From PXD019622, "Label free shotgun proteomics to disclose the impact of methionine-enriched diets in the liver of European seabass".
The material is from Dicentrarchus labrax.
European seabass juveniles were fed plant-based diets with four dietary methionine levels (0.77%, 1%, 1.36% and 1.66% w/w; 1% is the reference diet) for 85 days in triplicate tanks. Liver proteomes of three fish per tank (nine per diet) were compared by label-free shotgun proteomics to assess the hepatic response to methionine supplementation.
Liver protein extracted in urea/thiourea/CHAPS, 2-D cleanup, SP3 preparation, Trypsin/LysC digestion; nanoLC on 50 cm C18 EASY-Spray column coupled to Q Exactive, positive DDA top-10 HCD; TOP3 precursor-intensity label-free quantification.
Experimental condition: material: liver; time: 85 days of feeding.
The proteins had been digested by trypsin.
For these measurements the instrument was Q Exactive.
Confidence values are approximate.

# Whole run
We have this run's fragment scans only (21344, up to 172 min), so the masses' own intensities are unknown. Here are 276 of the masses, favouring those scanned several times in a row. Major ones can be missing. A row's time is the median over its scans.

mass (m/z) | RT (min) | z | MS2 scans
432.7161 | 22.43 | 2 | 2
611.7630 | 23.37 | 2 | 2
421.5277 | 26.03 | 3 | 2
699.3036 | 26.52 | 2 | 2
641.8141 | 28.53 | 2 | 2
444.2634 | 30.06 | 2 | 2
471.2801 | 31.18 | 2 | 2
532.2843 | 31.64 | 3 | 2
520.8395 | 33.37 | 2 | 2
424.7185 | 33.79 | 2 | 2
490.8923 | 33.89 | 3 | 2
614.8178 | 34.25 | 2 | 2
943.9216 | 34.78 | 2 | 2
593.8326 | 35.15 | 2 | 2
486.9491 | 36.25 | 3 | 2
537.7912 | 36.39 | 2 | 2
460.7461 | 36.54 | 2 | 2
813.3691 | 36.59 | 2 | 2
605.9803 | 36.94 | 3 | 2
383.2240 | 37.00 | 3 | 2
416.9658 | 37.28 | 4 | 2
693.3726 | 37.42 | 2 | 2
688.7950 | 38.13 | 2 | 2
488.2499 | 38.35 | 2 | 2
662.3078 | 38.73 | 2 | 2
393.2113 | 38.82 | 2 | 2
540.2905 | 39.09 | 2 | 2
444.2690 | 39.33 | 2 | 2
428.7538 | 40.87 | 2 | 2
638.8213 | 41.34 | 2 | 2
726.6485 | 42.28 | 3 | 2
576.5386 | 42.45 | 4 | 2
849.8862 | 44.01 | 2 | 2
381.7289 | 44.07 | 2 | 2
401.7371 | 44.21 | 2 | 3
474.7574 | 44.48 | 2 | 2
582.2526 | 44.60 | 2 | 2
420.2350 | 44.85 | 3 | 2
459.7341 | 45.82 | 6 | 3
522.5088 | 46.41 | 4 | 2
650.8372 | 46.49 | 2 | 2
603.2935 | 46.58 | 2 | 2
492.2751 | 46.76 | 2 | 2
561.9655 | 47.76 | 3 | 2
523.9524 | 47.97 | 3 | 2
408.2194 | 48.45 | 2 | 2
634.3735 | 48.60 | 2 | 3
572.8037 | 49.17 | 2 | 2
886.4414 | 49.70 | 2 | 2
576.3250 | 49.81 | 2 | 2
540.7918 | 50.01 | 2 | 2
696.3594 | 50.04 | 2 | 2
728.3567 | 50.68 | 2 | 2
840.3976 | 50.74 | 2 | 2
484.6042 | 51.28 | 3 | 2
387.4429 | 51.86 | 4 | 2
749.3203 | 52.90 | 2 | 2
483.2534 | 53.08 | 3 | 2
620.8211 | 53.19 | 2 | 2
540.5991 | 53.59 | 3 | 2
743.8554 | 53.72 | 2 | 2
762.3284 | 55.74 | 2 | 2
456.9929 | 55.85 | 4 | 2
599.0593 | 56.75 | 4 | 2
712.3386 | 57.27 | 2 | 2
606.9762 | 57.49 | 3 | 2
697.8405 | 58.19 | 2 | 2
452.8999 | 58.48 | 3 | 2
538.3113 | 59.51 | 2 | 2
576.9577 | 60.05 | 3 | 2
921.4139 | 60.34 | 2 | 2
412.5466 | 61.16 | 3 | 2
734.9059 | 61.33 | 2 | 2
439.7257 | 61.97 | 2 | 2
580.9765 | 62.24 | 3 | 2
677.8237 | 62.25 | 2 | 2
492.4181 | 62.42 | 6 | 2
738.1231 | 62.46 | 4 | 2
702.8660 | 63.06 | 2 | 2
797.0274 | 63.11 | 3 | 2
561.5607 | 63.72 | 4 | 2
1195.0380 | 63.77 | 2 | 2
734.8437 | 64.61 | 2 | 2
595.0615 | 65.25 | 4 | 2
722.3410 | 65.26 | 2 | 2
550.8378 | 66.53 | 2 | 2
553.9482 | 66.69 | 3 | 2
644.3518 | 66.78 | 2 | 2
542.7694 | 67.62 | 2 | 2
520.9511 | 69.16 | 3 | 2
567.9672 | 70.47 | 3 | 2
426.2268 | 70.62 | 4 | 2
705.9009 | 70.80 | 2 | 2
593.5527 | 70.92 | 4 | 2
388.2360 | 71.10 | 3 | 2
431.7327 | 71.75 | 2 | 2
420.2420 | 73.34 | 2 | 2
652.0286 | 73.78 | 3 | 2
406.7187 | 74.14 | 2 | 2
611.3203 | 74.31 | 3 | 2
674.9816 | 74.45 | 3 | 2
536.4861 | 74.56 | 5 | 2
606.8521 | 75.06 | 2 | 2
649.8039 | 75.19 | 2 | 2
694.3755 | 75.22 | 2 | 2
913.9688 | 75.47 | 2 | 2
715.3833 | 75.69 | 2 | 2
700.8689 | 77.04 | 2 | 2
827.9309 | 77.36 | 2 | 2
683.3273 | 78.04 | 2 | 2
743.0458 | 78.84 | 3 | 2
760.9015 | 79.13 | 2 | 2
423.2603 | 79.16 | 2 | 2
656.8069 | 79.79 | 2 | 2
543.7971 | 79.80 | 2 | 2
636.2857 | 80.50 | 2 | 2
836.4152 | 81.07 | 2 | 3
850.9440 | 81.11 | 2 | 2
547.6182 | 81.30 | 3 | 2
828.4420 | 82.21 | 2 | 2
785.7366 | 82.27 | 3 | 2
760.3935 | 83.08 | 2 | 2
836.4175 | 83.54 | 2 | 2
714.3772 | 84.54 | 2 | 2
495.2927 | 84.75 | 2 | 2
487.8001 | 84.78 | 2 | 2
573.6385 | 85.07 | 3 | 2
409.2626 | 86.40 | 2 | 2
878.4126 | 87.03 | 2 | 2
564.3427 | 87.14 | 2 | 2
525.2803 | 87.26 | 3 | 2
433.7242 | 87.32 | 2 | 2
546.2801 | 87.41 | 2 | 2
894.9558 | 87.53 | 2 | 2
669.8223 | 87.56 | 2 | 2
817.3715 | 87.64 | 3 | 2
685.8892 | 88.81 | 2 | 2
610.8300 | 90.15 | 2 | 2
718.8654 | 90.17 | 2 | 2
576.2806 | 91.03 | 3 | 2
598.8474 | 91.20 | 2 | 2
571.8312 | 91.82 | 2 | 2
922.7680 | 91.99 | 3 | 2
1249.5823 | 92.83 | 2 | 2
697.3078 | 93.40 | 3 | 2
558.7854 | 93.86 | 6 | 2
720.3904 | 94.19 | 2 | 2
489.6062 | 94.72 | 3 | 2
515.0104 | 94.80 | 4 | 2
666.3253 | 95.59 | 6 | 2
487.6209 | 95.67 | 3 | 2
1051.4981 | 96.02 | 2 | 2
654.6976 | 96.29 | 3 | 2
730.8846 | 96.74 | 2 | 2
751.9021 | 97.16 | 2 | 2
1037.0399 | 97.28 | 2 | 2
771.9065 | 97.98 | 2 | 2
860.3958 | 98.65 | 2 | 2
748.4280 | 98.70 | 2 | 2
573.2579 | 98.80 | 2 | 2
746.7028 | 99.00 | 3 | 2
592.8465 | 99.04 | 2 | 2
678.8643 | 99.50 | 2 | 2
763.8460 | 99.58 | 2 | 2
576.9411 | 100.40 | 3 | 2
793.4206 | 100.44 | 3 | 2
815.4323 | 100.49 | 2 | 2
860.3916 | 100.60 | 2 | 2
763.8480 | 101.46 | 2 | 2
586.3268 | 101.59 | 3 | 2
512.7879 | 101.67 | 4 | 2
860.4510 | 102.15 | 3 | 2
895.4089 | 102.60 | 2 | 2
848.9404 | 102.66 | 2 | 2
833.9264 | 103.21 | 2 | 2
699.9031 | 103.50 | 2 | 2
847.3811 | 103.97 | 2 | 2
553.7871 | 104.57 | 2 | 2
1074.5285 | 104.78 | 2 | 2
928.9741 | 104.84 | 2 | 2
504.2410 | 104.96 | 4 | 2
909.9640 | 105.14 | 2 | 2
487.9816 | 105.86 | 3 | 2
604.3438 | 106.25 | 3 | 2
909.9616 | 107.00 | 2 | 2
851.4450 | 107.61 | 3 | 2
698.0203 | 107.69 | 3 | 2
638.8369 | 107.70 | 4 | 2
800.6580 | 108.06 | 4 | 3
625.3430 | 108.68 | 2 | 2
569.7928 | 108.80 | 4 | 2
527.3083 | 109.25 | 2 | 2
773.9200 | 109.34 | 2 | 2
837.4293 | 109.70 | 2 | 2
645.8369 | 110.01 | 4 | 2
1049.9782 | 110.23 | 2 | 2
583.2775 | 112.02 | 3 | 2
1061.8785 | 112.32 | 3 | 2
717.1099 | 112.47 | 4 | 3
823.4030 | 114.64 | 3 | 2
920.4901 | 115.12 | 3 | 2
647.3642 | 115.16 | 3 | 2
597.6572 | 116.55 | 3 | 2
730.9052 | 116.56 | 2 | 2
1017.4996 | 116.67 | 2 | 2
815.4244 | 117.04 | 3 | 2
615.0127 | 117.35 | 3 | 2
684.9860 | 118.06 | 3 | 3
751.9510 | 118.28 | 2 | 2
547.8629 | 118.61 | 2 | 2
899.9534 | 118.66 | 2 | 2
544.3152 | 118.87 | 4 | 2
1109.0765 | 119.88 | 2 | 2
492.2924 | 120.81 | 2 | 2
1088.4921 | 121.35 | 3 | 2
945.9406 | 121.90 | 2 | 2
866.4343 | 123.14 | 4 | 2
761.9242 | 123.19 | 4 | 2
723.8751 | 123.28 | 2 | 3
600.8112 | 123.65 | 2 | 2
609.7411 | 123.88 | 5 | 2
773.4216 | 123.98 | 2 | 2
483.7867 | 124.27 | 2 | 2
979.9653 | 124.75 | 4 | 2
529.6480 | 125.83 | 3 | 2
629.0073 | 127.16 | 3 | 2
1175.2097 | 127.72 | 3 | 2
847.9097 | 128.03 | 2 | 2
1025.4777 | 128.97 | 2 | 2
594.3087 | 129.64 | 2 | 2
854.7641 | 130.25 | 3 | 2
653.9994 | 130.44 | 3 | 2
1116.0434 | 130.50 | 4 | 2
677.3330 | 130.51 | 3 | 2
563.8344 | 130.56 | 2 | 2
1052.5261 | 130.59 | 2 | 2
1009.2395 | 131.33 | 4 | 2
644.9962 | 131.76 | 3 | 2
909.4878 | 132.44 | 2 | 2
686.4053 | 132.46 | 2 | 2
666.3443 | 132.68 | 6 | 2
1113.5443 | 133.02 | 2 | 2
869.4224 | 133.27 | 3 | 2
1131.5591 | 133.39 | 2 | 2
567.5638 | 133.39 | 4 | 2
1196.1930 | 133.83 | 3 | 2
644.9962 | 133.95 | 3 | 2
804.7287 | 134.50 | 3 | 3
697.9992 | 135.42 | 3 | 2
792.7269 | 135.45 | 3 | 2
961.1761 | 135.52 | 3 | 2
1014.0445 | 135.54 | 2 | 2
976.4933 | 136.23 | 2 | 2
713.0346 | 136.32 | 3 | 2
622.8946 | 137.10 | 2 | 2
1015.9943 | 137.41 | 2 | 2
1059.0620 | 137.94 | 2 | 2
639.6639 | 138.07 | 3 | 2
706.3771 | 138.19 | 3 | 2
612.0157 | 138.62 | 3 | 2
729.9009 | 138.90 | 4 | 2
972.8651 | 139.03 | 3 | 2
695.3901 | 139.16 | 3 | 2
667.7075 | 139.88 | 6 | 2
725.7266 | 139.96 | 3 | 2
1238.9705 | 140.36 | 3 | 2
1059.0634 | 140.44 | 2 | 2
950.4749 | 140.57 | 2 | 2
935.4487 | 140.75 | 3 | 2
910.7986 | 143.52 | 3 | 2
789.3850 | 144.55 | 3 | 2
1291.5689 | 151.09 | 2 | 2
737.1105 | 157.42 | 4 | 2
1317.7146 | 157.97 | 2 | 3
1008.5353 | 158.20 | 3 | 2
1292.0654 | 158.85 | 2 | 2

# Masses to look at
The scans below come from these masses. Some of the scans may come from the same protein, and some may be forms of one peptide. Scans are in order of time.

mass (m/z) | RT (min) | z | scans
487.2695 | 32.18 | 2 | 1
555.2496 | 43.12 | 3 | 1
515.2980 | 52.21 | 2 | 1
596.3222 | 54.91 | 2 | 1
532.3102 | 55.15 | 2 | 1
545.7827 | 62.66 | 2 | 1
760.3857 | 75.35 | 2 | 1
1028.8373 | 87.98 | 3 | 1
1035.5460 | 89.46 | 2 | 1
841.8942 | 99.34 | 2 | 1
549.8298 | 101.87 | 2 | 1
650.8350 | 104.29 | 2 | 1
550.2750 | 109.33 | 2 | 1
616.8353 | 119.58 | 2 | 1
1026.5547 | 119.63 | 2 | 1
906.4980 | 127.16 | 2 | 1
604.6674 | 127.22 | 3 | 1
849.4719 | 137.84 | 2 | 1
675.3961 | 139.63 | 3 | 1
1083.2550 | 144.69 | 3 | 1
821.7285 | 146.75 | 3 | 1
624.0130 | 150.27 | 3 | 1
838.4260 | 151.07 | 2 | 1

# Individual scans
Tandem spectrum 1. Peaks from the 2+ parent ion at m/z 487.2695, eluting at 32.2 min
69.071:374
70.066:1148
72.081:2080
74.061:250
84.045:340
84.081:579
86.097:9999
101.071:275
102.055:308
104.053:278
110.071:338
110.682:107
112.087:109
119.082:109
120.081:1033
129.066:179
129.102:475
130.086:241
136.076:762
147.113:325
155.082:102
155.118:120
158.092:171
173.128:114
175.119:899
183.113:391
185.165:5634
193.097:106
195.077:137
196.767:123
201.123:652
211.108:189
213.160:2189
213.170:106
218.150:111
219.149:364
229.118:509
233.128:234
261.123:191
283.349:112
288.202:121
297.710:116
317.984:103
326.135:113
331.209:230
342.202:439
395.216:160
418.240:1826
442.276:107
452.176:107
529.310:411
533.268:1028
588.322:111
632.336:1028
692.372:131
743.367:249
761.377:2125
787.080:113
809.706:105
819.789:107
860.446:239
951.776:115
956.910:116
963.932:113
Likeliest peptide: IVEVDSGVR (prob. 99%)
From: Lamin B2 (lmnb2, A0A8C4HKN0)
Peak identities: 86.097 is immonium L/I; 185.165 is a2; 213.160 is b2; 761.377 is y7; 72.081 is immonium V; 418.240 is y4; 533.268 is y5; 632.336 is y6; 175.119 is y1; 201.123 is internal VE-CO; 229.118 is internal VE; 342.202 is b3; 84.045 is immonium E-H2O; 102.055 is immonium E; 743.367 is y7-H2O; 860.446 is y8; 331.209 is y3; 211.108 is internal VE-H2O; 158.092 is y1-NH3; 112.087 is immonium R-NH3

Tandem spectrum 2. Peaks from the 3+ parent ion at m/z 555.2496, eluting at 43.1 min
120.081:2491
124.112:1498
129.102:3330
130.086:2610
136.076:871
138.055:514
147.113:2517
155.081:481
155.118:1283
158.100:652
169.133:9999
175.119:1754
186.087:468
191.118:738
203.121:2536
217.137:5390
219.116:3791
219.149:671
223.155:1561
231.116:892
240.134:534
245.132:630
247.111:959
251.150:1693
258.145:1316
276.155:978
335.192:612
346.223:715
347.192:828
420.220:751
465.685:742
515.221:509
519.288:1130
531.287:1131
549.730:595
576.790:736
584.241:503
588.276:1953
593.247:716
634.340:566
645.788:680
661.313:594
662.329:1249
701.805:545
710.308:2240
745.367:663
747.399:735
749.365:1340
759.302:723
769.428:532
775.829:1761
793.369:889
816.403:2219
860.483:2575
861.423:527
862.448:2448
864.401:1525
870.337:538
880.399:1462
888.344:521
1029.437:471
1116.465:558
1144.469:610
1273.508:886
Likeliest peptide: LMEDGRWDEANAEK (prob. 99%)
From: Oxysterol-binding protein (LOC127379171, A0A8C4EDV9)
Peak identities: 217.137 is a2; 129.102 is y1-H2O; 130.086 is y1-NH3; 147.113 is y1; 710.308 is y12 2+; 588.276 is y10 2+; 775.829 is y13 2+; 258.145 is y2-H2O; 276.155 is y2; 347.192 is y3; 593.247 is b10-H2O 2+; 645.788 is y11 2+; 245.132 is b2; 661.313 is y6
Probably co-isolated: M[Oxidation]VAMMVQER (2+), giving 175.119 is y1; 247.111 is b2; 531.287 is y4; 662.329 is y5; 793.369 is y6; 864.401 is y7

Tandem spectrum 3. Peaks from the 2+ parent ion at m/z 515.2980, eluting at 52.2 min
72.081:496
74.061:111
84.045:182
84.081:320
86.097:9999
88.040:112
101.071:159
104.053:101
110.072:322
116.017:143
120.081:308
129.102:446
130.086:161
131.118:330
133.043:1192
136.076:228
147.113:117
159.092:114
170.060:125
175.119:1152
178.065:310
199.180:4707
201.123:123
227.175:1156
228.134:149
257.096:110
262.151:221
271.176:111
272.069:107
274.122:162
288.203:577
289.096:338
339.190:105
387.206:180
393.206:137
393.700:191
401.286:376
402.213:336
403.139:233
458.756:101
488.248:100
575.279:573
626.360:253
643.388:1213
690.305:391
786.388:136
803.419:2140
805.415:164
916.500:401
Likeliest peptide: ILC[Carbamidomethyl]QNIIR (prob. 99%)
From: Collagen type VI alpha 6 chain (LOC127362922, A0A8P4GET1)
Peak identities: 86.097 is immonium L/I; 199.180 is a2; 803.419 is y6; 643.388 is y5; 133.043 is immonium C(cam); 227.175 is b2; 175.119 is y1; 288.203 is y2; 916.500 is y7; 401.286 is y3; 289.096 is internal C[Carbamidomethyl]Q; 402.213 is y6 2+; 626.360 is y5-NH3; 403.139 is internal C[Carbamidomethyl]QN; 393.700 is y6-NH3 2+; 84.045 is immonium Q-NH3; 387.206 is b3; 274.122 is internal LC[Carbamidomethyl]; 101.071 is immonium Q; 228.134 is internal NI; 786.388 is y6-NH3; 271.176 is y2-NH3; 458.756 is y7 2+

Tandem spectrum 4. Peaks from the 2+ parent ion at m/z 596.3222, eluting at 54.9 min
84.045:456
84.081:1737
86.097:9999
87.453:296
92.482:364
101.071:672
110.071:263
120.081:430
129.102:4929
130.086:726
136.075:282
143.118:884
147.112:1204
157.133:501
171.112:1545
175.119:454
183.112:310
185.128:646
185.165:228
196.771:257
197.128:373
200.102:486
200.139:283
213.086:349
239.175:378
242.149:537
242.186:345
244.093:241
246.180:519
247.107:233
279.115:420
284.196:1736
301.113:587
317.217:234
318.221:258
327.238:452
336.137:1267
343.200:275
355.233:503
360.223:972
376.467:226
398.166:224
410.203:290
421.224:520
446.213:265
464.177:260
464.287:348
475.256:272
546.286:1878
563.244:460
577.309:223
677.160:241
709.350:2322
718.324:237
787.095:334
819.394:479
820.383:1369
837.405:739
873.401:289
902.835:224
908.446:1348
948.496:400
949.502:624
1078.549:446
Likeliest peptide: LGLAQYGENVK (prob. 99%)
From: Collagen type VI alpha 6 chain (LOC127362922, A0A8P4GET1)
Peak identities: 86.097 is immonium L/I; 129.102 is y1-H2O; 709.350 is y6; 546.286 is y5; 84.081 is immonium K-NH3; 284.196 is b3; 171.112 is b2; 820.383 is y7-NH3; 908.446 is y8; 147.112 is y1; 360.223 is y3; 143.118 is a2; 837.405 is y7; 130.086 is y1-NH3; 101.071 is immonium Q; 185.128 is internal LA; 301.113 is internal GEN; 242.149 is internal GLA; 246.180 is y2; 355.233 is b4; 157.133 is internal LA-CO; 200.102 is internal AQ; 819.394 is y7-H2O; 84.045 is immonium E-H2O; 327.238 is a4; 1078.549 is y10; 410.203 is y7-H2O 2+; 136.075 is immonium Y; 343.200 is y3-NH3; 446.213 is y8-NH3 2+; 464.177 is internal YGEN; 244.093 is internal EN

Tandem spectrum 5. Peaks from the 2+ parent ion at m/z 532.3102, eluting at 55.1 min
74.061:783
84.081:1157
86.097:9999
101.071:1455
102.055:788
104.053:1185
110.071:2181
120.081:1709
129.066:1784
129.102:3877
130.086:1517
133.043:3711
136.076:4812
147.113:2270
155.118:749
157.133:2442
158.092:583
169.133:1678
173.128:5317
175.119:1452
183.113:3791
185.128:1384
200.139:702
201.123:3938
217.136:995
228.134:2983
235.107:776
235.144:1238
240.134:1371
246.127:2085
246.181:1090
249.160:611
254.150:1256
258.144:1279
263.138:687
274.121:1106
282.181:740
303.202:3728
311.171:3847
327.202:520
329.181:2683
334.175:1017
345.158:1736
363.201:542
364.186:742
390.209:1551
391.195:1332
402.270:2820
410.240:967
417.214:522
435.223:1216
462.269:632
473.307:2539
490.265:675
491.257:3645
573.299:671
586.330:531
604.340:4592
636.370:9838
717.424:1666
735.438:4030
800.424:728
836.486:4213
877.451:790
Likeliest peptide: AGVTVYAVGVK (prob. 99%)
From: Collagen type VI alpha 6 chain (LOC127362922, A0A8P4GET1)
Peak identities: 636.370 is y6; 136.076 is immonium Y; 836.486 is y8; 735.438 is y7; 129.102 is y1-H2O; 311.171 is b4-H2O; 303.202 is y3; 228.134 is b3; 402.270 is y4; 329.181 is b4; 473.307 is y5; 147.113 is y1; 129.066 is b2; 130.086 is y1-NH3; 101.071 is a2; 240.134 is internal GVT-H2O; 391.195 is internal YAVG; 258.144 is internal GVT; 435.223 is internal TVYA; 84.081 is immonium K-NH3; 246.181 is y2; 334.175 is internal VYA; 410.240 is b5-H2O; 74.061 is immonium T; 364.186 is internal TVY; 800.424 is b9-H2O; 200.139 is a3; 573.299 is b6-H2O; 327.202 is internal AVGV
Probably co-isolated: ALC[Carbamidomethyl]IITGASR (2+), giving 175.119 is y1; 185.128 is b2; 345.158 is b3; 390.209 is y4; 491.257 is y5; 604.340 is y6; 717.424 is y7; 877.451 is y8

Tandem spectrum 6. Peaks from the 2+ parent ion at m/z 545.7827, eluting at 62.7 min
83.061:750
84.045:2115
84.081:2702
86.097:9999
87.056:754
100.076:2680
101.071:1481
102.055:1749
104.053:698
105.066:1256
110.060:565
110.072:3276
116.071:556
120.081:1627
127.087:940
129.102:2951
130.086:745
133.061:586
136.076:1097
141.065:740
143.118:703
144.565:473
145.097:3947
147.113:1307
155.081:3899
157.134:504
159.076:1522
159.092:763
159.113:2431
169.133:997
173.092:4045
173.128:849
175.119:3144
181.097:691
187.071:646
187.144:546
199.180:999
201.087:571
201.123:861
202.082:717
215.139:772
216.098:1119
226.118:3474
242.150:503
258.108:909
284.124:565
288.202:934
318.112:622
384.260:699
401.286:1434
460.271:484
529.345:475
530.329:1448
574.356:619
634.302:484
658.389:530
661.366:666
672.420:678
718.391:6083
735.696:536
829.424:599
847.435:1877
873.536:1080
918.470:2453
Likeliest peptide: ATAEGMELLR (prob. 99%)
From: tRNA-dihydrouridine(20a/20b) synthase [NAD(P)+]-like (LOC127362720, A0A8C4DYY7)
Peak identities: 86.097 is immonium L/I; 718.391 is y6; 173.092 is b2; 145.097 is a2; 155.081 is b2-H2O; 226.118 is b3-H2O; 175.119 is y1; 918.470 is y8; 84.045 is immonium E-H2O; 847.435 is y7; 102.055 is immonium E; 159.076 is internal EG-CO; 530.329 is y4; 401.286 is y3; 288.202 is y2; 258.108 is internal AEG; 384.260 is y3-NH3; 104.053 is immonium M; 661.366 is y5; 187.071 is internal EG; 318.112 is internal EGM; 829.424 is y7-H2O; 201.087 is internal AE

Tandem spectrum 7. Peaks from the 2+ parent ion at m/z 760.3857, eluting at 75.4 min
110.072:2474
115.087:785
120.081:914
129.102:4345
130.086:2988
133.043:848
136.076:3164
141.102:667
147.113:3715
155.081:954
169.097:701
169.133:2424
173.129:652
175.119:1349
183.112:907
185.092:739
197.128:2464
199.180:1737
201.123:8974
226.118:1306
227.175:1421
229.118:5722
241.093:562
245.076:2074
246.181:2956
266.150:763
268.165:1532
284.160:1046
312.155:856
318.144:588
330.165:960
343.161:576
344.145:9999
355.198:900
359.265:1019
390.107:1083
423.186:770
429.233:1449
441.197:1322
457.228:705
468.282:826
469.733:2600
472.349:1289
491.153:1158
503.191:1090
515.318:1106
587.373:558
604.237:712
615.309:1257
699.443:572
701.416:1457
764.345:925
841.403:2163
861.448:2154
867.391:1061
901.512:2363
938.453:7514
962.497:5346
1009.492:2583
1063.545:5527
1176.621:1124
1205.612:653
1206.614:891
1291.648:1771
Likeliest peptide: VEDLTTC[Carbamidomethyl]NDLIVK (prob. 99%)
From: a variant or close relative of Oxysterol-binding protein (LOC127379171, A0A8C4EDV9)
Peak identities: 344.145 is b3; 201.123 is a2; 229.118 is b2; 1063.545 is y9; 962.497 is y8; 129.102 is y1-H2O; 147.113 is y1; 130.086 is y1-NH3; 246.181 is y2; 861.448 is y7; 245.076 is internal ED; 1291.648 is y11; 199.180 is internal LI-CO; 701.416 is y6; 429.233 is a4; 227.175 is internal LI; 472.349 is y4; 491.153 is internal TC[Carbamidomethyl]ND; 1176.621 is y10; 503.191 is internal C[Carbamidomethyl]NDL; 390.107 is internal C[Carbamidomethyl]ND; 359.265 is y3; 330.165 is internal DLT; 312.155 is internal DLT-H2O; 133.043 is immonium C(cam); 457.228 is b4; 343.161 is internal NDL; 587.373 is y5

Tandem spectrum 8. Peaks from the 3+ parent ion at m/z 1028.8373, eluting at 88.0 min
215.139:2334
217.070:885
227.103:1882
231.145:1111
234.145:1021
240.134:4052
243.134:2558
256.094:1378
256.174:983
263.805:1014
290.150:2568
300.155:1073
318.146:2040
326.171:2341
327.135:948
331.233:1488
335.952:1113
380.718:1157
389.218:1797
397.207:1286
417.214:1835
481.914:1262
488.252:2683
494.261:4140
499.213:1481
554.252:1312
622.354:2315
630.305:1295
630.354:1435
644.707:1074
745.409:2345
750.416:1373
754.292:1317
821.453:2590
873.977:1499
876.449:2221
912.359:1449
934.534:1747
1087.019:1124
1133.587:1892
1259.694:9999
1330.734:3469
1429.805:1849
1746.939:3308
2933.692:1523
Likeliest peptide: IEGAGSVM[Oxidation]STAC[Carbamidomethyl]GTPGYVAPEVLAQKPYSK (prob. 60%) / IEGSGSVMSTAC[Carbamidomethyl]GTPGYVAPEVLAQKPYSK (prob. 30%)
More than one peptide fits the precursor and some of the fragments.
Peak identities, assuming the first: 1259.694 is y11; 494.261 is y4; 1330.734 is y12; 1746.939 is y16; 488.252 is internal PGYVA; 821.453 is y7; 243.134 is b2; 326.171 is internal PEV; 215.139 is a2; 622.354 is y5; 318.146 is internal PGY; 227.103 is internal PE; 1429.805 is y13; 417.214 is internal PGYV; 389.218 is internal KPY; 934.534 is y8; 873.977 is y16 2+; 630.354 is y11 2+; 750.416 is y6; 397.207 is y3; 300.155 is b3; 234.145 is y2

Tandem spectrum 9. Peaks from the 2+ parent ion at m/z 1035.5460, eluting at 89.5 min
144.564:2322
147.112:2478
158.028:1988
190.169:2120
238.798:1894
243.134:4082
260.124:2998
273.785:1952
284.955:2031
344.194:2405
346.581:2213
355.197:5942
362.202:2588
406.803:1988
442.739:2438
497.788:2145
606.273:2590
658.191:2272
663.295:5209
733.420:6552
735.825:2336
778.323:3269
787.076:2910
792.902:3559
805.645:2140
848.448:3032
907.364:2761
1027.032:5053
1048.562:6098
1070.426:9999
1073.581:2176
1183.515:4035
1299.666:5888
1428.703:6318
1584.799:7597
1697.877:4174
Likeliest peptide: TASLIGVEGGHSLDSSLGTLR (prob. 90%)
From: Dipeptidase (dpep1, A0A8C4I3W5)
Peak identities: 1584.799 is y16; 733.420 is y7; 1428.703 is y14; 1048.562 is y10; 355.197 is b4-H2O; 1299.666 is y13; 1027.032 is parent-NH3 2+; 1697.877 is y17; 792.902 is y16 2+; 848.448 is y8; 260.124 is b3

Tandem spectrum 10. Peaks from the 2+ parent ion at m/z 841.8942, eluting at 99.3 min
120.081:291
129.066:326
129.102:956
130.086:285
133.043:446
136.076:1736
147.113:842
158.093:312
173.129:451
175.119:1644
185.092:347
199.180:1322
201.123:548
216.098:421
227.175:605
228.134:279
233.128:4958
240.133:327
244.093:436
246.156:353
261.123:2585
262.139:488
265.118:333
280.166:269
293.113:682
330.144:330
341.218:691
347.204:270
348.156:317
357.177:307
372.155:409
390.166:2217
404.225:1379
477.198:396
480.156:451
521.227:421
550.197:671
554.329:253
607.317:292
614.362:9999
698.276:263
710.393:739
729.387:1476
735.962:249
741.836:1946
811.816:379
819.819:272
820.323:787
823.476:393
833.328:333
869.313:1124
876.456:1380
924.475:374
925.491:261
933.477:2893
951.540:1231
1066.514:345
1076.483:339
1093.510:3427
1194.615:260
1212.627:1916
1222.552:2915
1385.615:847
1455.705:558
Likeliest peptide: LSPYEC[Carbamidomethyl]GFDPLGTAR (prob. 99%)
From: NADH-ubiquinone oxidoreductase chain 3 (ND3, A0A0A7BXP3)
Peak identities: 614.362 is y6; 233.128 is internal PY-CO; 1093.510 is y10; 1222.552 is y11; 933.477 is y9; 261.123 is internal PY; 390.166 is internal PYE; 741.836 is y13 2+; 136.076 is immonium Y; 175.119 is y1; 729.387 is y7; 876.456 is y8; 404.225 is y4; 1385.615 is y12; 293.113 is internal YE; 550.197 is internal PYEC[Carbamidomethyl]; 201.123 is b2; 173.129 is a2; 480.156 is internal C[Carbamidomethyl]GFD; 133.043 is immonium C(cam); 372.155 is internal PYE-H2O; 477.198 is internal SPYE; 246.156 is y2; 185.092 is internal SP; 1076.483 is y10-NH3; 265.118 is internal YE-CO; 330.144 is internal SPY-H2O; 348.156 is internal SPY; 158.093 is y1-NH3; 120.081 is immonium F; 347.204 is y3; 280.166 is b3-H2O

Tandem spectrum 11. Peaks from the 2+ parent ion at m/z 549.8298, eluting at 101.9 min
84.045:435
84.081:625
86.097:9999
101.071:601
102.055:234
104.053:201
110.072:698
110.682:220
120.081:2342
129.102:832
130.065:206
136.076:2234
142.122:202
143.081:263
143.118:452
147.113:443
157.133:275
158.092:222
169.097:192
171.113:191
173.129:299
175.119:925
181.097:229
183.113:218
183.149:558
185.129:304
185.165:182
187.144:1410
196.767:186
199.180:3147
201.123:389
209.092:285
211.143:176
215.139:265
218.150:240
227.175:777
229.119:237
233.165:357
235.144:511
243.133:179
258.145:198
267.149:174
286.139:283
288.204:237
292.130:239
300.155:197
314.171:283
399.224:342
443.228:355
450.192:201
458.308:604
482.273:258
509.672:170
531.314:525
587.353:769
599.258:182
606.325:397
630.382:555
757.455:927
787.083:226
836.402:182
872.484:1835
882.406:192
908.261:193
Likeliest peptide: LLDGLEVIAR (prob. 99%)
From: Protein FAM40A (strip1, A0A8C4DY36)
Peak identities: 86.097 is immonium L/I; 199.180 is a2; 872.484 is y8; 757.455 is y7; 175.119 is y1; 227.175 is b2; 587.353 is y5; 458.308 is y4; 143.118 is internal GL-CO; 84.045 is immonium E-H2O; 201.123 is internal LD-CO; 399.224 is b4; 185.129 is internal IA; 286.139 is internal LDG; 157.133 is internal IA-CO; 215.139 is internal LE-CO; 229.119 is internal LD; 102.055 is immonium E; 158.092 is y1-NH3; 300.155 is internal GLE; 171.113 is internal GL; 243.133 is internal LE

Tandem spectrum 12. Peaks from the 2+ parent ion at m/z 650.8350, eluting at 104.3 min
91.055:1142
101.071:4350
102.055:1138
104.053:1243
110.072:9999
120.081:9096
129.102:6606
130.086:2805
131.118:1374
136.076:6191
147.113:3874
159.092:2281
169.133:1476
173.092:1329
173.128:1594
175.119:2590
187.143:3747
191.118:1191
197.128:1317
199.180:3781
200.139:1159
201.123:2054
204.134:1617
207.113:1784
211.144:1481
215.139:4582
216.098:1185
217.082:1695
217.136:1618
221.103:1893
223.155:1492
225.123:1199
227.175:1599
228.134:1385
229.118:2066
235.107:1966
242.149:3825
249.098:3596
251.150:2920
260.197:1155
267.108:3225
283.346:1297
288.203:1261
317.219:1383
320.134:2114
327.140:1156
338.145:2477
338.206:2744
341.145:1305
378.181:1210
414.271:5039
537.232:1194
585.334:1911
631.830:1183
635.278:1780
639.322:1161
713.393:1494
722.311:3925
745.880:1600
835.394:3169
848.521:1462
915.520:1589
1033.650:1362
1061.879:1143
Likeliest peptide: [Gln->pyro-Glu]-QLLQLSQEC[Carbamidomethyl]AK (prob. 99%)
From: Collagen type VI alpha 6 chain (LOC127362922, A0A8P4GET1)
Peak identities: 129.102 is y1-H2O; 101.071 is immonium Q; 722.311 is y6; 147.113 is y1; 835.394 is y7; 130.086 is y1-NH3; 338.206 is b3; 201.123 is y2-NH3; 207.113 is b2-H2O; 635.278 is y5; 197.128 is a2; 378.181 is y3; 225.123 is b2; 200.139 is y2-H2O; 102.055 is immonium E

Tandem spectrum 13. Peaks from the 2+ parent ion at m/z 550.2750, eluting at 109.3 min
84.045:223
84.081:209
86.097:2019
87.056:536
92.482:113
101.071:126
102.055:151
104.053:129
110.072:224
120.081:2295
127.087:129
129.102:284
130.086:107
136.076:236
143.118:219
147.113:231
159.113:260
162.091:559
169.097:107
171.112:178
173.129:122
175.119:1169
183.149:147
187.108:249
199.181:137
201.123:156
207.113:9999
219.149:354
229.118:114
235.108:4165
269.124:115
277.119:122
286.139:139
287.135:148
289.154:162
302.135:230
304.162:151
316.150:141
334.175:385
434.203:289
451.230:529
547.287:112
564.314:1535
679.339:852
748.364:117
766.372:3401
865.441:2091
Likeliest peptide: SFVSDIFER (prob. 99%)
From: Histone H2B (A0A8P4GPI9)
Peak identities: 207.113 is a2; 235.108 is b2; 766.372 is y6; 120.081 is immonium F; 865.441 is y7; 86.097 is immonium L/I; 564.314 is y4; 175.119 is y1; 679.339 is y5; 451.230 is y3; 334.175 is b3; 434.203 is y3-NH3; 159.113 is internal VS-CO; 187.108 is internal VS; 302.135 is internal VSD; 84.045 is immonium E-H2O; 201.123 is internal DI-CO; 304.162 is y2; 102.055 is immonium E; 287.135 is y2-NH3; 316.150 is internal SDI; 277.119 is internal FE; 748.364 is y6-H2O; 229.118 is internal DI; 547.287 is y4-NH3; 169.097 is internal VS-H2O

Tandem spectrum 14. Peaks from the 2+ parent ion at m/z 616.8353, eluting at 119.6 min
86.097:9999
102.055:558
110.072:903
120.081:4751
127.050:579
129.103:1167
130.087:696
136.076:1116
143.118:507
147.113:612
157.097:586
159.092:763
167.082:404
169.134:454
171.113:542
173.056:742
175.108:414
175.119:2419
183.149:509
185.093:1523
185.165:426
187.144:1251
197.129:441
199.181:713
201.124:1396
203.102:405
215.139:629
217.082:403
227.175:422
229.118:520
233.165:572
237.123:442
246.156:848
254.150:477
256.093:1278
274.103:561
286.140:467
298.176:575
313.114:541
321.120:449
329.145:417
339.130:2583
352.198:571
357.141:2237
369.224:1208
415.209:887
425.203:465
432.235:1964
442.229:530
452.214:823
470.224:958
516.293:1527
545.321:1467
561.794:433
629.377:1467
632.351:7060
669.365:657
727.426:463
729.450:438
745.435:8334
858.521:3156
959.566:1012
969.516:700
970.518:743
Likeliest peptide: GDTTLLSIWAR (prob. 99%)
From: 7-dehydrocholesterol reductase (dhcr7, A0A8C4EA42)
Peak identities: 86.097 is immonium L/I; 745.435 is y6; 632.351 is y5; 858.521 is y7; 175.119 is y1; 357.141 is b4-H2O; 432.235 is y3; 185.093 is internal TT-H2O; 545.321 is y4; 201.124 is internal LS; 256.093 is b3-H2O; 187.144 is internal TL-CO; 959.566 is y8; 470.224 is b5-H2O; 415.209 is y3-NH3; 246.156 is y2; 159.092 is immonium W; 173.056 is b2; 199.181 is internal LL-CO; 215.139 is internal TL; 274.103 is b3; 727.426 is y6-H2O; 197.129 is internal TL-H2O; 227.175 is internal LL; 175.108 is internal TT-CO; 203.102 is internal TT; 217.082 is internal DT

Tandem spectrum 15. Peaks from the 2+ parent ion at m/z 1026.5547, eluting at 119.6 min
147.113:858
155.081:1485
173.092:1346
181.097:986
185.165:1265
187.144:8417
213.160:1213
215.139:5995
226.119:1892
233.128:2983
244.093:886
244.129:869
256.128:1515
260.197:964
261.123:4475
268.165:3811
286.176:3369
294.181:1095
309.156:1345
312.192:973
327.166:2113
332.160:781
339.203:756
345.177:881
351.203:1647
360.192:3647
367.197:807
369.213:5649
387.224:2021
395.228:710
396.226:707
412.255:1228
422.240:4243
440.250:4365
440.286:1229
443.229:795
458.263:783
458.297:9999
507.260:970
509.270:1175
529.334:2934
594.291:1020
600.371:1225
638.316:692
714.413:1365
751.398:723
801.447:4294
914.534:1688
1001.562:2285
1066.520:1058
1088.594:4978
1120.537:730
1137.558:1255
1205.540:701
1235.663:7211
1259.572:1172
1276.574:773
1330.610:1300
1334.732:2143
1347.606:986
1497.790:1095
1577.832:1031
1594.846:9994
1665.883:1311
Likeliest peptide: TIATAPYVFSSISNAAPTLK (prob. 99%)
From: Collagen type VI alpha 6 chain (LOC127362922, A0A8P4GET1)
Peak identities: 458.297 is y4; 1594.846 is y15; 187.144 is a2; 1235.663 is y12; 215.139 is b2; 369.213 is b4-H2O; 1088.594 is y11; 261.123 is internal PY; 440.250 is b5-H2O; 801.447 is y8; 268.165 is b3-H2O; 360.192 is internal PYV; 286.176 is b3; 233.128 is internal PY-CO; 529.334 is y5; 1001.562 is y10; 1334.732 is y13; 387.224 is b4; 226.119 is internal ATA-H2O; 914.534 is y9; 155.081 is internal AT-H2O; 714.413 is y7; 173.092 is internal AT; 1665.883 is y16; 440.286 is y4-H2O; 600.371 is y6; 1497.790 is y14; 294.181 is internal PTL-H2O; 1577.832 is y15-NH3; 594.291 is internal PYVFS; 312.192 is internal PTL; 507.260 is internal PYVF; 260.197 is y2; 244.129 is internal ATA; 147.113 is y1; 458.263 is b5; 332.160 is internal APY

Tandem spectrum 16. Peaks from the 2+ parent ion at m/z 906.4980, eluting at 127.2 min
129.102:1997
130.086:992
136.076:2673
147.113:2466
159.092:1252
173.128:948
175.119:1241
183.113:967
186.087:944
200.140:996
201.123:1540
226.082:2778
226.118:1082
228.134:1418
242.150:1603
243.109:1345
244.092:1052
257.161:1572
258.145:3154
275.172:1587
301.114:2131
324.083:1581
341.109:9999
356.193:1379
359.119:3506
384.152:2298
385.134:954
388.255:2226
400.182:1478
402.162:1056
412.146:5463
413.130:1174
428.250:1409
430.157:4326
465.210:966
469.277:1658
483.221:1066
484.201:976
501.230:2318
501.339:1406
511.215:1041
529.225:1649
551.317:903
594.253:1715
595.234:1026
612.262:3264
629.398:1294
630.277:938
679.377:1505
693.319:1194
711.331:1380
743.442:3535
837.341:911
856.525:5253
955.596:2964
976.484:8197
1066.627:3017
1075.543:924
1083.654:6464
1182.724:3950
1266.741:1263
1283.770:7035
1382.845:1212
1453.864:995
Likeliest peptide: ENDAVTVQVLNQLIQK (prob. 99%)
From: Vacuolar protein sorting-associated protein 35 (vps35, A0A8P4KKY5)
Peak identities: 341.109 is b3-H2O; 1283.770 is y11; 1083.654 is y9; 412.146 is b4-H2O; 856.525 is y7; 430.157 is b4; 1182.724 is y10; 743.442 is y6; 359.119 is b3; 612.262 is b6-H2O; 258.145 is y2-NH3; 1066.627 is y9-NH3; 955.596 is y8; 226.082 is b2-H2O; 147.113 is y1; 501.230 is a5; 388.255 is y3; 301.114 is internal NDA; 129.102 is y1-H2O; 469.277 is internal LNQL; 529.225 is b5; 242.150 is internal QL; 275.172 is y2; 257.161 is y2-H2O; 201.123 is internal VT; 400.182 is internal NDAV; 228.134 is internal VQ; 428.250 is internal VTVQ; 501.339 is y4; 711.331 is b7-H2O; 356.193 is internal LNQ; 243.109 is internal NQ; 629.398 is y5; 1266.741 is y11-NH3; 1382.845 is y12; 413.130 is b4-NH3; 402.162 is a4; 244.092 is b2; 511.215 is b5-H2O; 200.140 is internal VQ-CO; 1453.864 is y13; 130.086 is y1-NH3; 183.113 is internal VT-H2O; 173.128 is internal VT-CO; 630.277 is b6

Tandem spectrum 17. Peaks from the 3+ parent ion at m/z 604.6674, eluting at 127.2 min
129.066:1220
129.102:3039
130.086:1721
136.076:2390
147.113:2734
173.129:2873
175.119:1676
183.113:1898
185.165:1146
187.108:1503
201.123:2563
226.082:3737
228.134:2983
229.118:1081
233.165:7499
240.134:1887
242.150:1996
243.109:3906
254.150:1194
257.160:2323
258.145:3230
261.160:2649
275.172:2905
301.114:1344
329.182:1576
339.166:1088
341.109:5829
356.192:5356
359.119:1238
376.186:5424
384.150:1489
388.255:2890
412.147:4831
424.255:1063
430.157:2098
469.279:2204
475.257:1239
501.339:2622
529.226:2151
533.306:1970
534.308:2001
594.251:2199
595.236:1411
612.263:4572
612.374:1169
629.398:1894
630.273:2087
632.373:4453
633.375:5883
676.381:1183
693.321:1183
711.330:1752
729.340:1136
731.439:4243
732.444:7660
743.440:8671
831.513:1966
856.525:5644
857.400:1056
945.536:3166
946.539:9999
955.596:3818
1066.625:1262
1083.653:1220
The same neutral mass as scan 16, in a different charge state and at about the same time. Recurring here: that scan's y2, y3, y4, y5, y6, y7, y8 and y9.
Likeliest peptide: ENDAVTVQVLNQLIQK (prob. 99%)
From: Vacuolar protein sorting-associated protein 35 (vps35, A0A8P4KKY5)
Peak identities: 743.440 is y6; 341.109 is b3-H2O; 856.525 is y7; 356.192 is internal LNQ; 412.147 is b4-H2O; 612.263 is b6-H2O; 243.109 is internal NQ; 955.596 is y8; 226.082 is b2-H2O; 258.145 is y2-NH3; 129.102 is y1-H2O; 228.134 is internal VQ; 275.172 is y2; 388.255 is y3; 173.129 is internal VT-CO; 147.113 is y1; 501.339 is y4; 201.123 is internal VT; 257.160 is y2-H2O; 469.279 is internal LNQL; 529.226 is b5; 430.157 is b4; 630.273 is b6; 242.150 is internal QL; 183.113 is internal VT-H2O; 629.398 is y5; 711.330 is b7-H2O; 130.086 is y1-NH3; 329.182 is internal TVQ; 301.114 is internal NDA; 1066.625 is y9-NH3; 359.119 is b3; 1083.653 is y9; 612.374 is y5-NH3; 729.340 is b7; 857.400 is b8
Probably co-isolated: FLDVVVSALSR (2+), giving 175.119 is y1; 261.160 is b2; 376.186 is b3; 475.257 is b4; 533.306 is y5; 632.373 is y6; 731.439 is y7; 945.536 is y9

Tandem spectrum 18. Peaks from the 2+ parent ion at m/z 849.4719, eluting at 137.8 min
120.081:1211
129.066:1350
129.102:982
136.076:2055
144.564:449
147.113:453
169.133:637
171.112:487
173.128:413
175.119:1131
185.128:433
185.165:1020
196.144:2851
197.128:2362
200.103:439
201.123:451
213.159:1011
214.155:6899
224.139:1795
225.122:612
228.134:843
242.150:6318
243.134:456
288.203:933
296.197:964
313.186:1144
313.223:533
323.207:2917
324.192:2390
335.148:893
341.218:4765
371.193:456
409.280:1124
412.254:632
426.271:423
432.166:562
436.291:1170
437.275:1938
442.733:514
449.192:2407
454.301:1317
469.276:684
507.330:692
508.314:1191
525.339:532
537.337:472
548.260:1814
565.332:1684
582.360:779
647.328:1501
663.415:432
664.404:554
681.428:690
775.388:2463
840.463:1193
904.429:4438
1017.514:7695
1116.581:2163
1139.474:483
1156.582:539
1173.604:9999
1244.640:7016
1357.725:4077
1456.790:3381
Likeliest peptide: QIVLAGVLEQVVNC[Carbamidomethyl]R (prob. 99%)
From: Vacuolar protein sorting-associated protein 35 (vps35, A0A8P4KKY5)
Peak identities: 1173.604 is y10; 1017.514 is y8; 1244.640 is y11; 214.155 is a2; 242.150 is b2; 341.218 is b3; 904.429 is y7; 1357.725 is y12; 1456.790 is y13; 323.207 is b3-H2O; 775.388 is y6; 449.192 is y3; 324.192 is b3-NH3; 1116.581 is y9; 437.275 is b4-NH3; 548.260 is y4; 224.139 is b2-H2O; 565.332 is b6-NH3; 647.328 is y5; 129.066 is internal AG; 454.301 is b4; 840.463 is parent-H2O 2+; 508.314 is b5-NH3; 436.291 is b4-H2O; 313.186 is internal VVN; 175.119 is y1; 185.165 is internal IV-CO; 213.159 is internal IV; 335.148 is y2; 228.134 is internal QV; 582.360 is b6; 507.330 is b5-H2O; 681.428 is b7; 225.122 is b2-NH3; 432.166 is y3-NH3; 664.404 is b7-NH3; 1156.582 is y10-NH3; 313.223 is a3; 525.339 is b5; 243.134 is internal LE; 371.193 is internal LEQ; 185.128 is internal LA; 663.415 is b7-H2O

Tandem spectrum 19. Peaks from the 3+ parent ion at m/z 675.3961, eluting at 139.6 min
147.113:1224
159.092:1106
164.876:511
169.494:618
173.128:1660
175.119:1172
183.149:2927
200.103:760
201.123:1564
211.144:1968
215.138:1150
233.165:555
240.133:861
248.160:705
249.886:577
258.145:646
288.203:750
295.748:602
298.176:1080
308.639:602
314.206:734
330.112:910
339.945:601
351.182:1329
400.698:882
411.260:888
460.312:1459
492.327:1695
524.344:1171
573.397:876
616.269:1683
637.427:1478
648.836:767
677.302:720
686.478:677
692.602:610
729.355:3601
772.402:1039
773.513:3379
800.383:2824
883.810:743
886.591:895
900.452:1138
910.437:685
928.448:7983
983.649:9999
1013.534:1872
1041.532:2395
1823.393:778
Likeliest peptide: ERENSLAQLPLSLLLVTK (prob. 99%)
From: Rho GTPase-activating protein 35 (arhgap35a, A0A8C4GEF6)
Peak identities: 983.649 is y9; 928.448 is b8; 729.355 is b6; 773.513 is y7; 183.149 is internal LP-CO; 800.383 is b7; 1041.532 is b9; 211.144 is internal LP; 1013.534 is a9; 492.327 is y9 2+; 616.269 is b5; 173.128 is internal SL-CO; 201.123 is internal SL; 637.427 is internal PLSLLL; 460.312 is y4; 147.113 is y1; 524.344 is internal PLSLL; 900.452 is a8; 298.176 is internal PLS; 886.591 is y8; 411.260 is internal LPLS; 400.698 is b7 2+; 573.397 is y5; 200.103 is internal AQ; 314.206 is internal LSL; 248.160 is y2; 910.437 is b8-H2O; 686.478 is y6; 308.639 is b5 2+

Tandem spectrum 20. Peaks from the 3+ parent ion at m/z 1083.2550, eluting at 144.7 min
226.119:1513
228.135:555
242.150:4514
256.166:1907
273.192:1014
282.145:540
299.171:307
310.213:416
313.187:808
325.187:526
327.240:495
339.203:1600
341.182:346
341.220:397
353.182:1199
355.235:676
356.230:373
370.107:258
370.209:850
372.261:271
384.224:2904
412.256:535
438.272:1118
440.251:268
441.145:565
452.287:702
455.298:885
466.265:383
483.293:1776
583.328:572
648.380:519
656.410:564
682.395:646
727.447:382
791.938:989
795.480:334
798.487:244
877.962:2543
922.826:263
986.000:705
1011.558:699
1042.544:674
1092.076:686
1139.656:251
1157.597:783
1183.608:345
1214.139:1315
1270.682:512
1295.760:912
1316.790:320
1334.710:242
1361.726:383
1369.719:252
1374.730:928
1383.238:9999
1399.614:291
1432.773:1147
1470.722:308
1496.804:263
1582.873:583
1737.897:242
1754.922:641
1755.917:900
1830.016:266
Likeliest peptide: AALQVPQILMVITDGDATDRNNLAAPSLALR (prob. 99%)
From: Collagen type VI alpha 6 chain (LOC127362922, A0A8P4GET1)
Peak identities: 1383.238 is y26 2+; 242.150 is internal LQ; 384.224 is b4; 877.962 is y17 2+; 256.166 is b3; 483.293 is b5; 339.203 is internal PQI; 226.119 is internal PQ; 1214.139 is y23 2+; 1432.773 is y27 2+; 438.272 is internal LQVP; 791.938 is y15 2+; 1374.730 is y26-NH3 2+; 1295.760 is y12; 1755.917 is y17 isotope; 455.298 is y4-NH3; 370.209 is internal NLAA; 313.187 is internal ALQ; 1157.597 is y22 2+; 986.000 is y19 2+; 452.287 is internal PQIL; 1092.076 is y21 2+; 355.235 is internal QIL; 1042.544 is y20 2+; 682.395 is internal PQILMV; 1754.922 is y17; 1582.873 is y15; 583.328 is internal PQILM; 656.410 is y6; 228.135 is internal QV; 412.256 is internal ALQV; 325.187 is internal QVP; 648.380 is y12 2+; 1270.682 is y24 2+; 341.220 is internal LQV; 466.265 is b5-NH3; 727.447 is y7; 356.230 is a4; 299.171 is internal NLA; 1496.804 is y28 2+; 1139.656 is y11; 798.487 is y8; 1737.897 is y17-NH3; 1334.710 is y25 2+

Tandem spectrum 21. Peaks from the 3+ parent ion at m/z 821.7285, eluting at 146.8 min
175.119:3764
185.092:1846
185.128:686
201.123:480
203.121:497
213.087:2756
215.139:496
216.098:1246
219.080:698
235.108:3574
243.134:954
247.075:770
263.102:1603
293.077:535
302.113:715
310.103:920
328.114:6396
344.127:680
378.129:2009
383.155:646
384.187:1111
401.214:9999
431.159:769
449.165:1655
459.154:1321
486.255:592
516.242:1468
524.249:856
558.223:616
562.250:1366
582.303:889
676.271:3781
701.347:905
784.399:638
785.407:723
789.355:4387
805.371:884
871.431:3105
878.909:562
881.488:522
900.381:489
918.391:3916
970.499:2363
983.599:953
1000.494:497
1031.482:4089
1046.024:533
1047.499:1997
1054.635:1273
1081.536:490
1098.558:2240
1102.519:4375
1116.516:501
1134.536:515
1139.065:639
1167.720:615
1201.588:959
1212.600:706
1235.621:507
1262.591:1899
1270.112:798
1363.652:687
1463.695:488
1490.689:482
Likeliest peptide: DFDALKDLESQVALELC[Carbamidomethyl]DPER (prob. 99%)
From: Collagen type VI alpha 6 chain (LOC127362922, A0A8P4GET1)
Peak identities: 401.214 is y3; 789.355 is y6; 1102.519 is y9; 1031.482 is y8; 918.391 is y7; 676.271 is y5; 175.119 is y1; 235.108 is a2; 213.087 is internal DP; 378.129 is b3; 1047.499 is b9; 1262.591 is b11; 185.092 is internal DP-CO; 449.165 is b4; 263.102 is b2; 516.242 is y4; 562.250 is b5; 216.098 is internal SQ; 384.187 is y3-NH3; 1201.588 is y10; 243.134 is internal LE; 805.371 is b7; 524.249 is b9 2+; 431.159 is b4-H2O; 185.128 is internal AL; 486.255 is internal KDLE; 878.909 is y15-NH3 2+; 1134.536 is b10; 1116.516 is b10-H2O; 215.139 is internal LE-CO; 900.381 is y7-H2O

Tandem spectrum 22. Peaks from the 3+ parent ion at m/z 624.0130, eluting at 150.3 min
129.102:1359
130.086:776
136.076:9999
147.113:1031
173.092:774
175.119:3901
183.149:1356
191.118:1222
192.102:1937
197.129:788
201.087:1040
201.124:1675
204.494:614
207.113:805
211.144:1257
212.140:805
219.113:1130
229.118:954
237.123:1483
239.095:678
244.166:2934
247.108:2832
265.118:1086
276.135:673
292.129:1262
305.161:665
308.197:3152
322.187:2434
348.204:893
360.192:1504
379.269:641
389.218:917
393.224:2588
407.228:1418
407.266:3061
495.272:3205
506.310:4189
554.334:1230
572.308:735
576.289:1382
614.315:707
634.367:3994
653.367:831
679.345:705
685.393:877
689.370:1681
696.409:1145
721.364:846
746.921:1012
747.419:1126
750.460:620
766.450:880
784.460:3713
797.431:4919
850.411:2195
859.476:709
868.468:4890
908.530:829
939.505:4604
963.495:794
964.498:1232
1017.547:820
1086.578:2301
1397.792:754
Likeliest peptide: YTLPPLVFAAYQLAFR (prob. 99%)
From: Vacuolar protein sorting-associated protein 35 (vps35, A0A8P4KKY5)
Peak identities: 136.076 is immonium Y; 797.431 is y6; 868.468 is y7; 939.505 is y8; 506.310 is y4; 634.367 is y5; 175.119 is y1; 784.460 is b7; 308.197 is internal LPP; 407.266 is internal PPLV; 247.108 is b2-H2O; 393.224 is y3; 322.187 is y2; 1086.578 is y9; 360.192 is b3-H2O; 237.123 is a2; 183.149 is internal LP-CO; 292.129 is internal YQ; 211.144 is internal LP; 554.334 is internal PPLVF; 191.118 is internal FA-CO; 219.113 is internal FA; 747.419 is y13 2+ isotope; 265.118 is b2; 746.921 is y13 2+; 389.218 is internal VFAA; 766.450 is b7-H2O; 685.393 is b6; 572.308 is b5; 305.161 is y2-NH3

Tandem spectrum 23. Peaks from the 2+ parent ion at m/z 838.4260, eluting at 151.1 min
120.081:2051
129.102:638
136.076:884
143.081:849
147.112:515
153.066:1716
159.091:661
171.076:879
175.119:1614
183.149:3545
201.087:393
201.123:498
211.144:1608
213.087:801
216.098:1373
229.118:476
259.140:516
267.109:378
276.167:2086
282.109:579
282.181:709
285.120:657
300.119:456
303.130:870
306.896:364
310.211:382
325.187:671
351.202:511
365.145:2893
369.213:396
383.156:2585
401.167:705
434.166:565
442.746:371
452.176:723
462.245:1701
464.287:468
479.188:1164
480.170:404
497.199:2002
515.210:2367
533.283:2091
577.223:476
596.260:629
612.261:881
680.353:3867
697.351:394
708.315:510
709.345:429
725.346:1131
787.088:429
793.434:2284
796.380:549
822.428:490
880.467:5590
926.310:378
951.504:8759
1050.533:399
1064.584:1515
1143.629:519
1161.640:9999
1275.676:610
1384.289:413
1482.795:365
Likeliest peptide: no reliable match

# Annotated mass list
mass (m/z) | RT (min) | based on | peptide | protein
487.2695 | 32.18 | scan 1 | IVEVDSGVR | lmnb2
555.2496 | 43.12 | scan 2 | LMEDGRWDEANAEK | Oxysterol-binding protein (A0A8C4EDV9)
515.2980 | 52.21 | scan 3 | ILC[Carbamidomethyl]QNIIR | Collagen type VI alpha 6 chain (A0A8P4GET1)
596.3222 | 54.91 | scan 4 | LGLAQYGENVK | Collagen type VI alpha 6 chain (A0A8P4GET1)
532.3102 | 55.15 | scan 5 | AGVTVYAVGVK | Collagen type VI alpha 6 chain (A0A8P4GET1)
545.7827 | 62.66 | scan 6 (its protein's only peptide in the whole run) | ATAEGMELLR | tRNA-dihydrouridine(20a/20b) synthase [NAD(P)+]-like (A0A8C4DYY7) (rests on one peptide)
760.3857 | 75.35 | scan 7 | VEDLTTC[Carbamidomethyl]NDLIVK | a variant or close relative of Oxysterol-binding protein (A0A8C4EDV9)
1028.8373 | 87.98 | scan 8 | IEGAGSVM[Oxidation]STAC[Carbamidomethyl]GTPGYVAPEVLAQKPYSK (uncertain) | -
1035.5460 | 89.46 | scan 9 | TASLIGVEGGHSLDSSLGTLR | dpep1
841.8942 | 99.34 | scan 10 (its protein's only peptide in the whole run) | LSPYEC[Carbamidomethyl]GFDPLGTAR | ND3 (rests on one peptide)
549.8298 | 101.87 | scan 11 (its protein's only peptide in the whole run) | LLDGLEVIAR | strip1 (rests on one peptide)
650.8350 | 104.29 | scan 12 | [Gln->pyro-Glu]-QLLQLSQEC[Carbamidomethyl]AK | Collagen type VI alpha 6 chain (A0A8P4GET1)
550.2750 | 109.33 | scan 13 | SFVSDIFER | Histone H2B (A0A8P4GPI9)
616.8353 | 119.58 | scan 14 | GDTTLLSIWAR | dhcr7
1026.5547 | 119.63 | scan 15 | TIATAPYVFSSISNAAPTLK | Collagen type VI alpha 6 chain (A0A8P4GET1)
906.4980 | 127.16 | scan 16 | ENDAVTVQVLNQLIQK | vps35
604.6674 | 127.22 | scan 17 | ENDAVTVQVLNQLIQK | vps35
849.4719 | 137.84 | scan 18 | QIVLAGVLEQVVNC[Carbamidomethyl]R | vps35
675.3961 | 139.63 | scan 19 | ERENSLAQLPLSLLLVTK | arhgap35a
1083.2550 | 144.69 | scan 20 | AALQVPQILMVITDGDATDRNNLAAPSLALR | Collagen type VI alpha 6 chain (A0A8P4GET1)
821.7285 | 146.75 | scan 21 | DFDALKDLESQVALELC[Carbamidomethyl]DPER | Collagen type VI alpha 6 chain (A0A8P4GET1)
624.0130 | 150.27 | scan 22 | YTLPPLVFAAYQLAFR | vps35
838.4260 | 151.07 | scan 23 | unlabelled | -

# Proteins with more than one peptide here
- Scans 2 and 7: 2 peptides of Oxysterol-binding protein (LOC127379171, A0A8C4EDV9) or of its close relatives.
- Scans 3, 4, 5, 12, 15, 20 and 21: 7 peptides of Collagen type VI alpha 6 chain (LOC127362922, A0A8P4GET1). These scans cover residues 223-233, 470-480, 582-601, 753-763, 801-808, 1175-1195 and 1302-1332 of its 2779 residues.
- Scans 16, 17, 18 and 22: 3 peptides of Vacuolar protein sorting-associated protein 35 (vps35, A0A8P4KKY5). These scans cover residues 242-256, 529-544 and 736-751 of its 798 residues.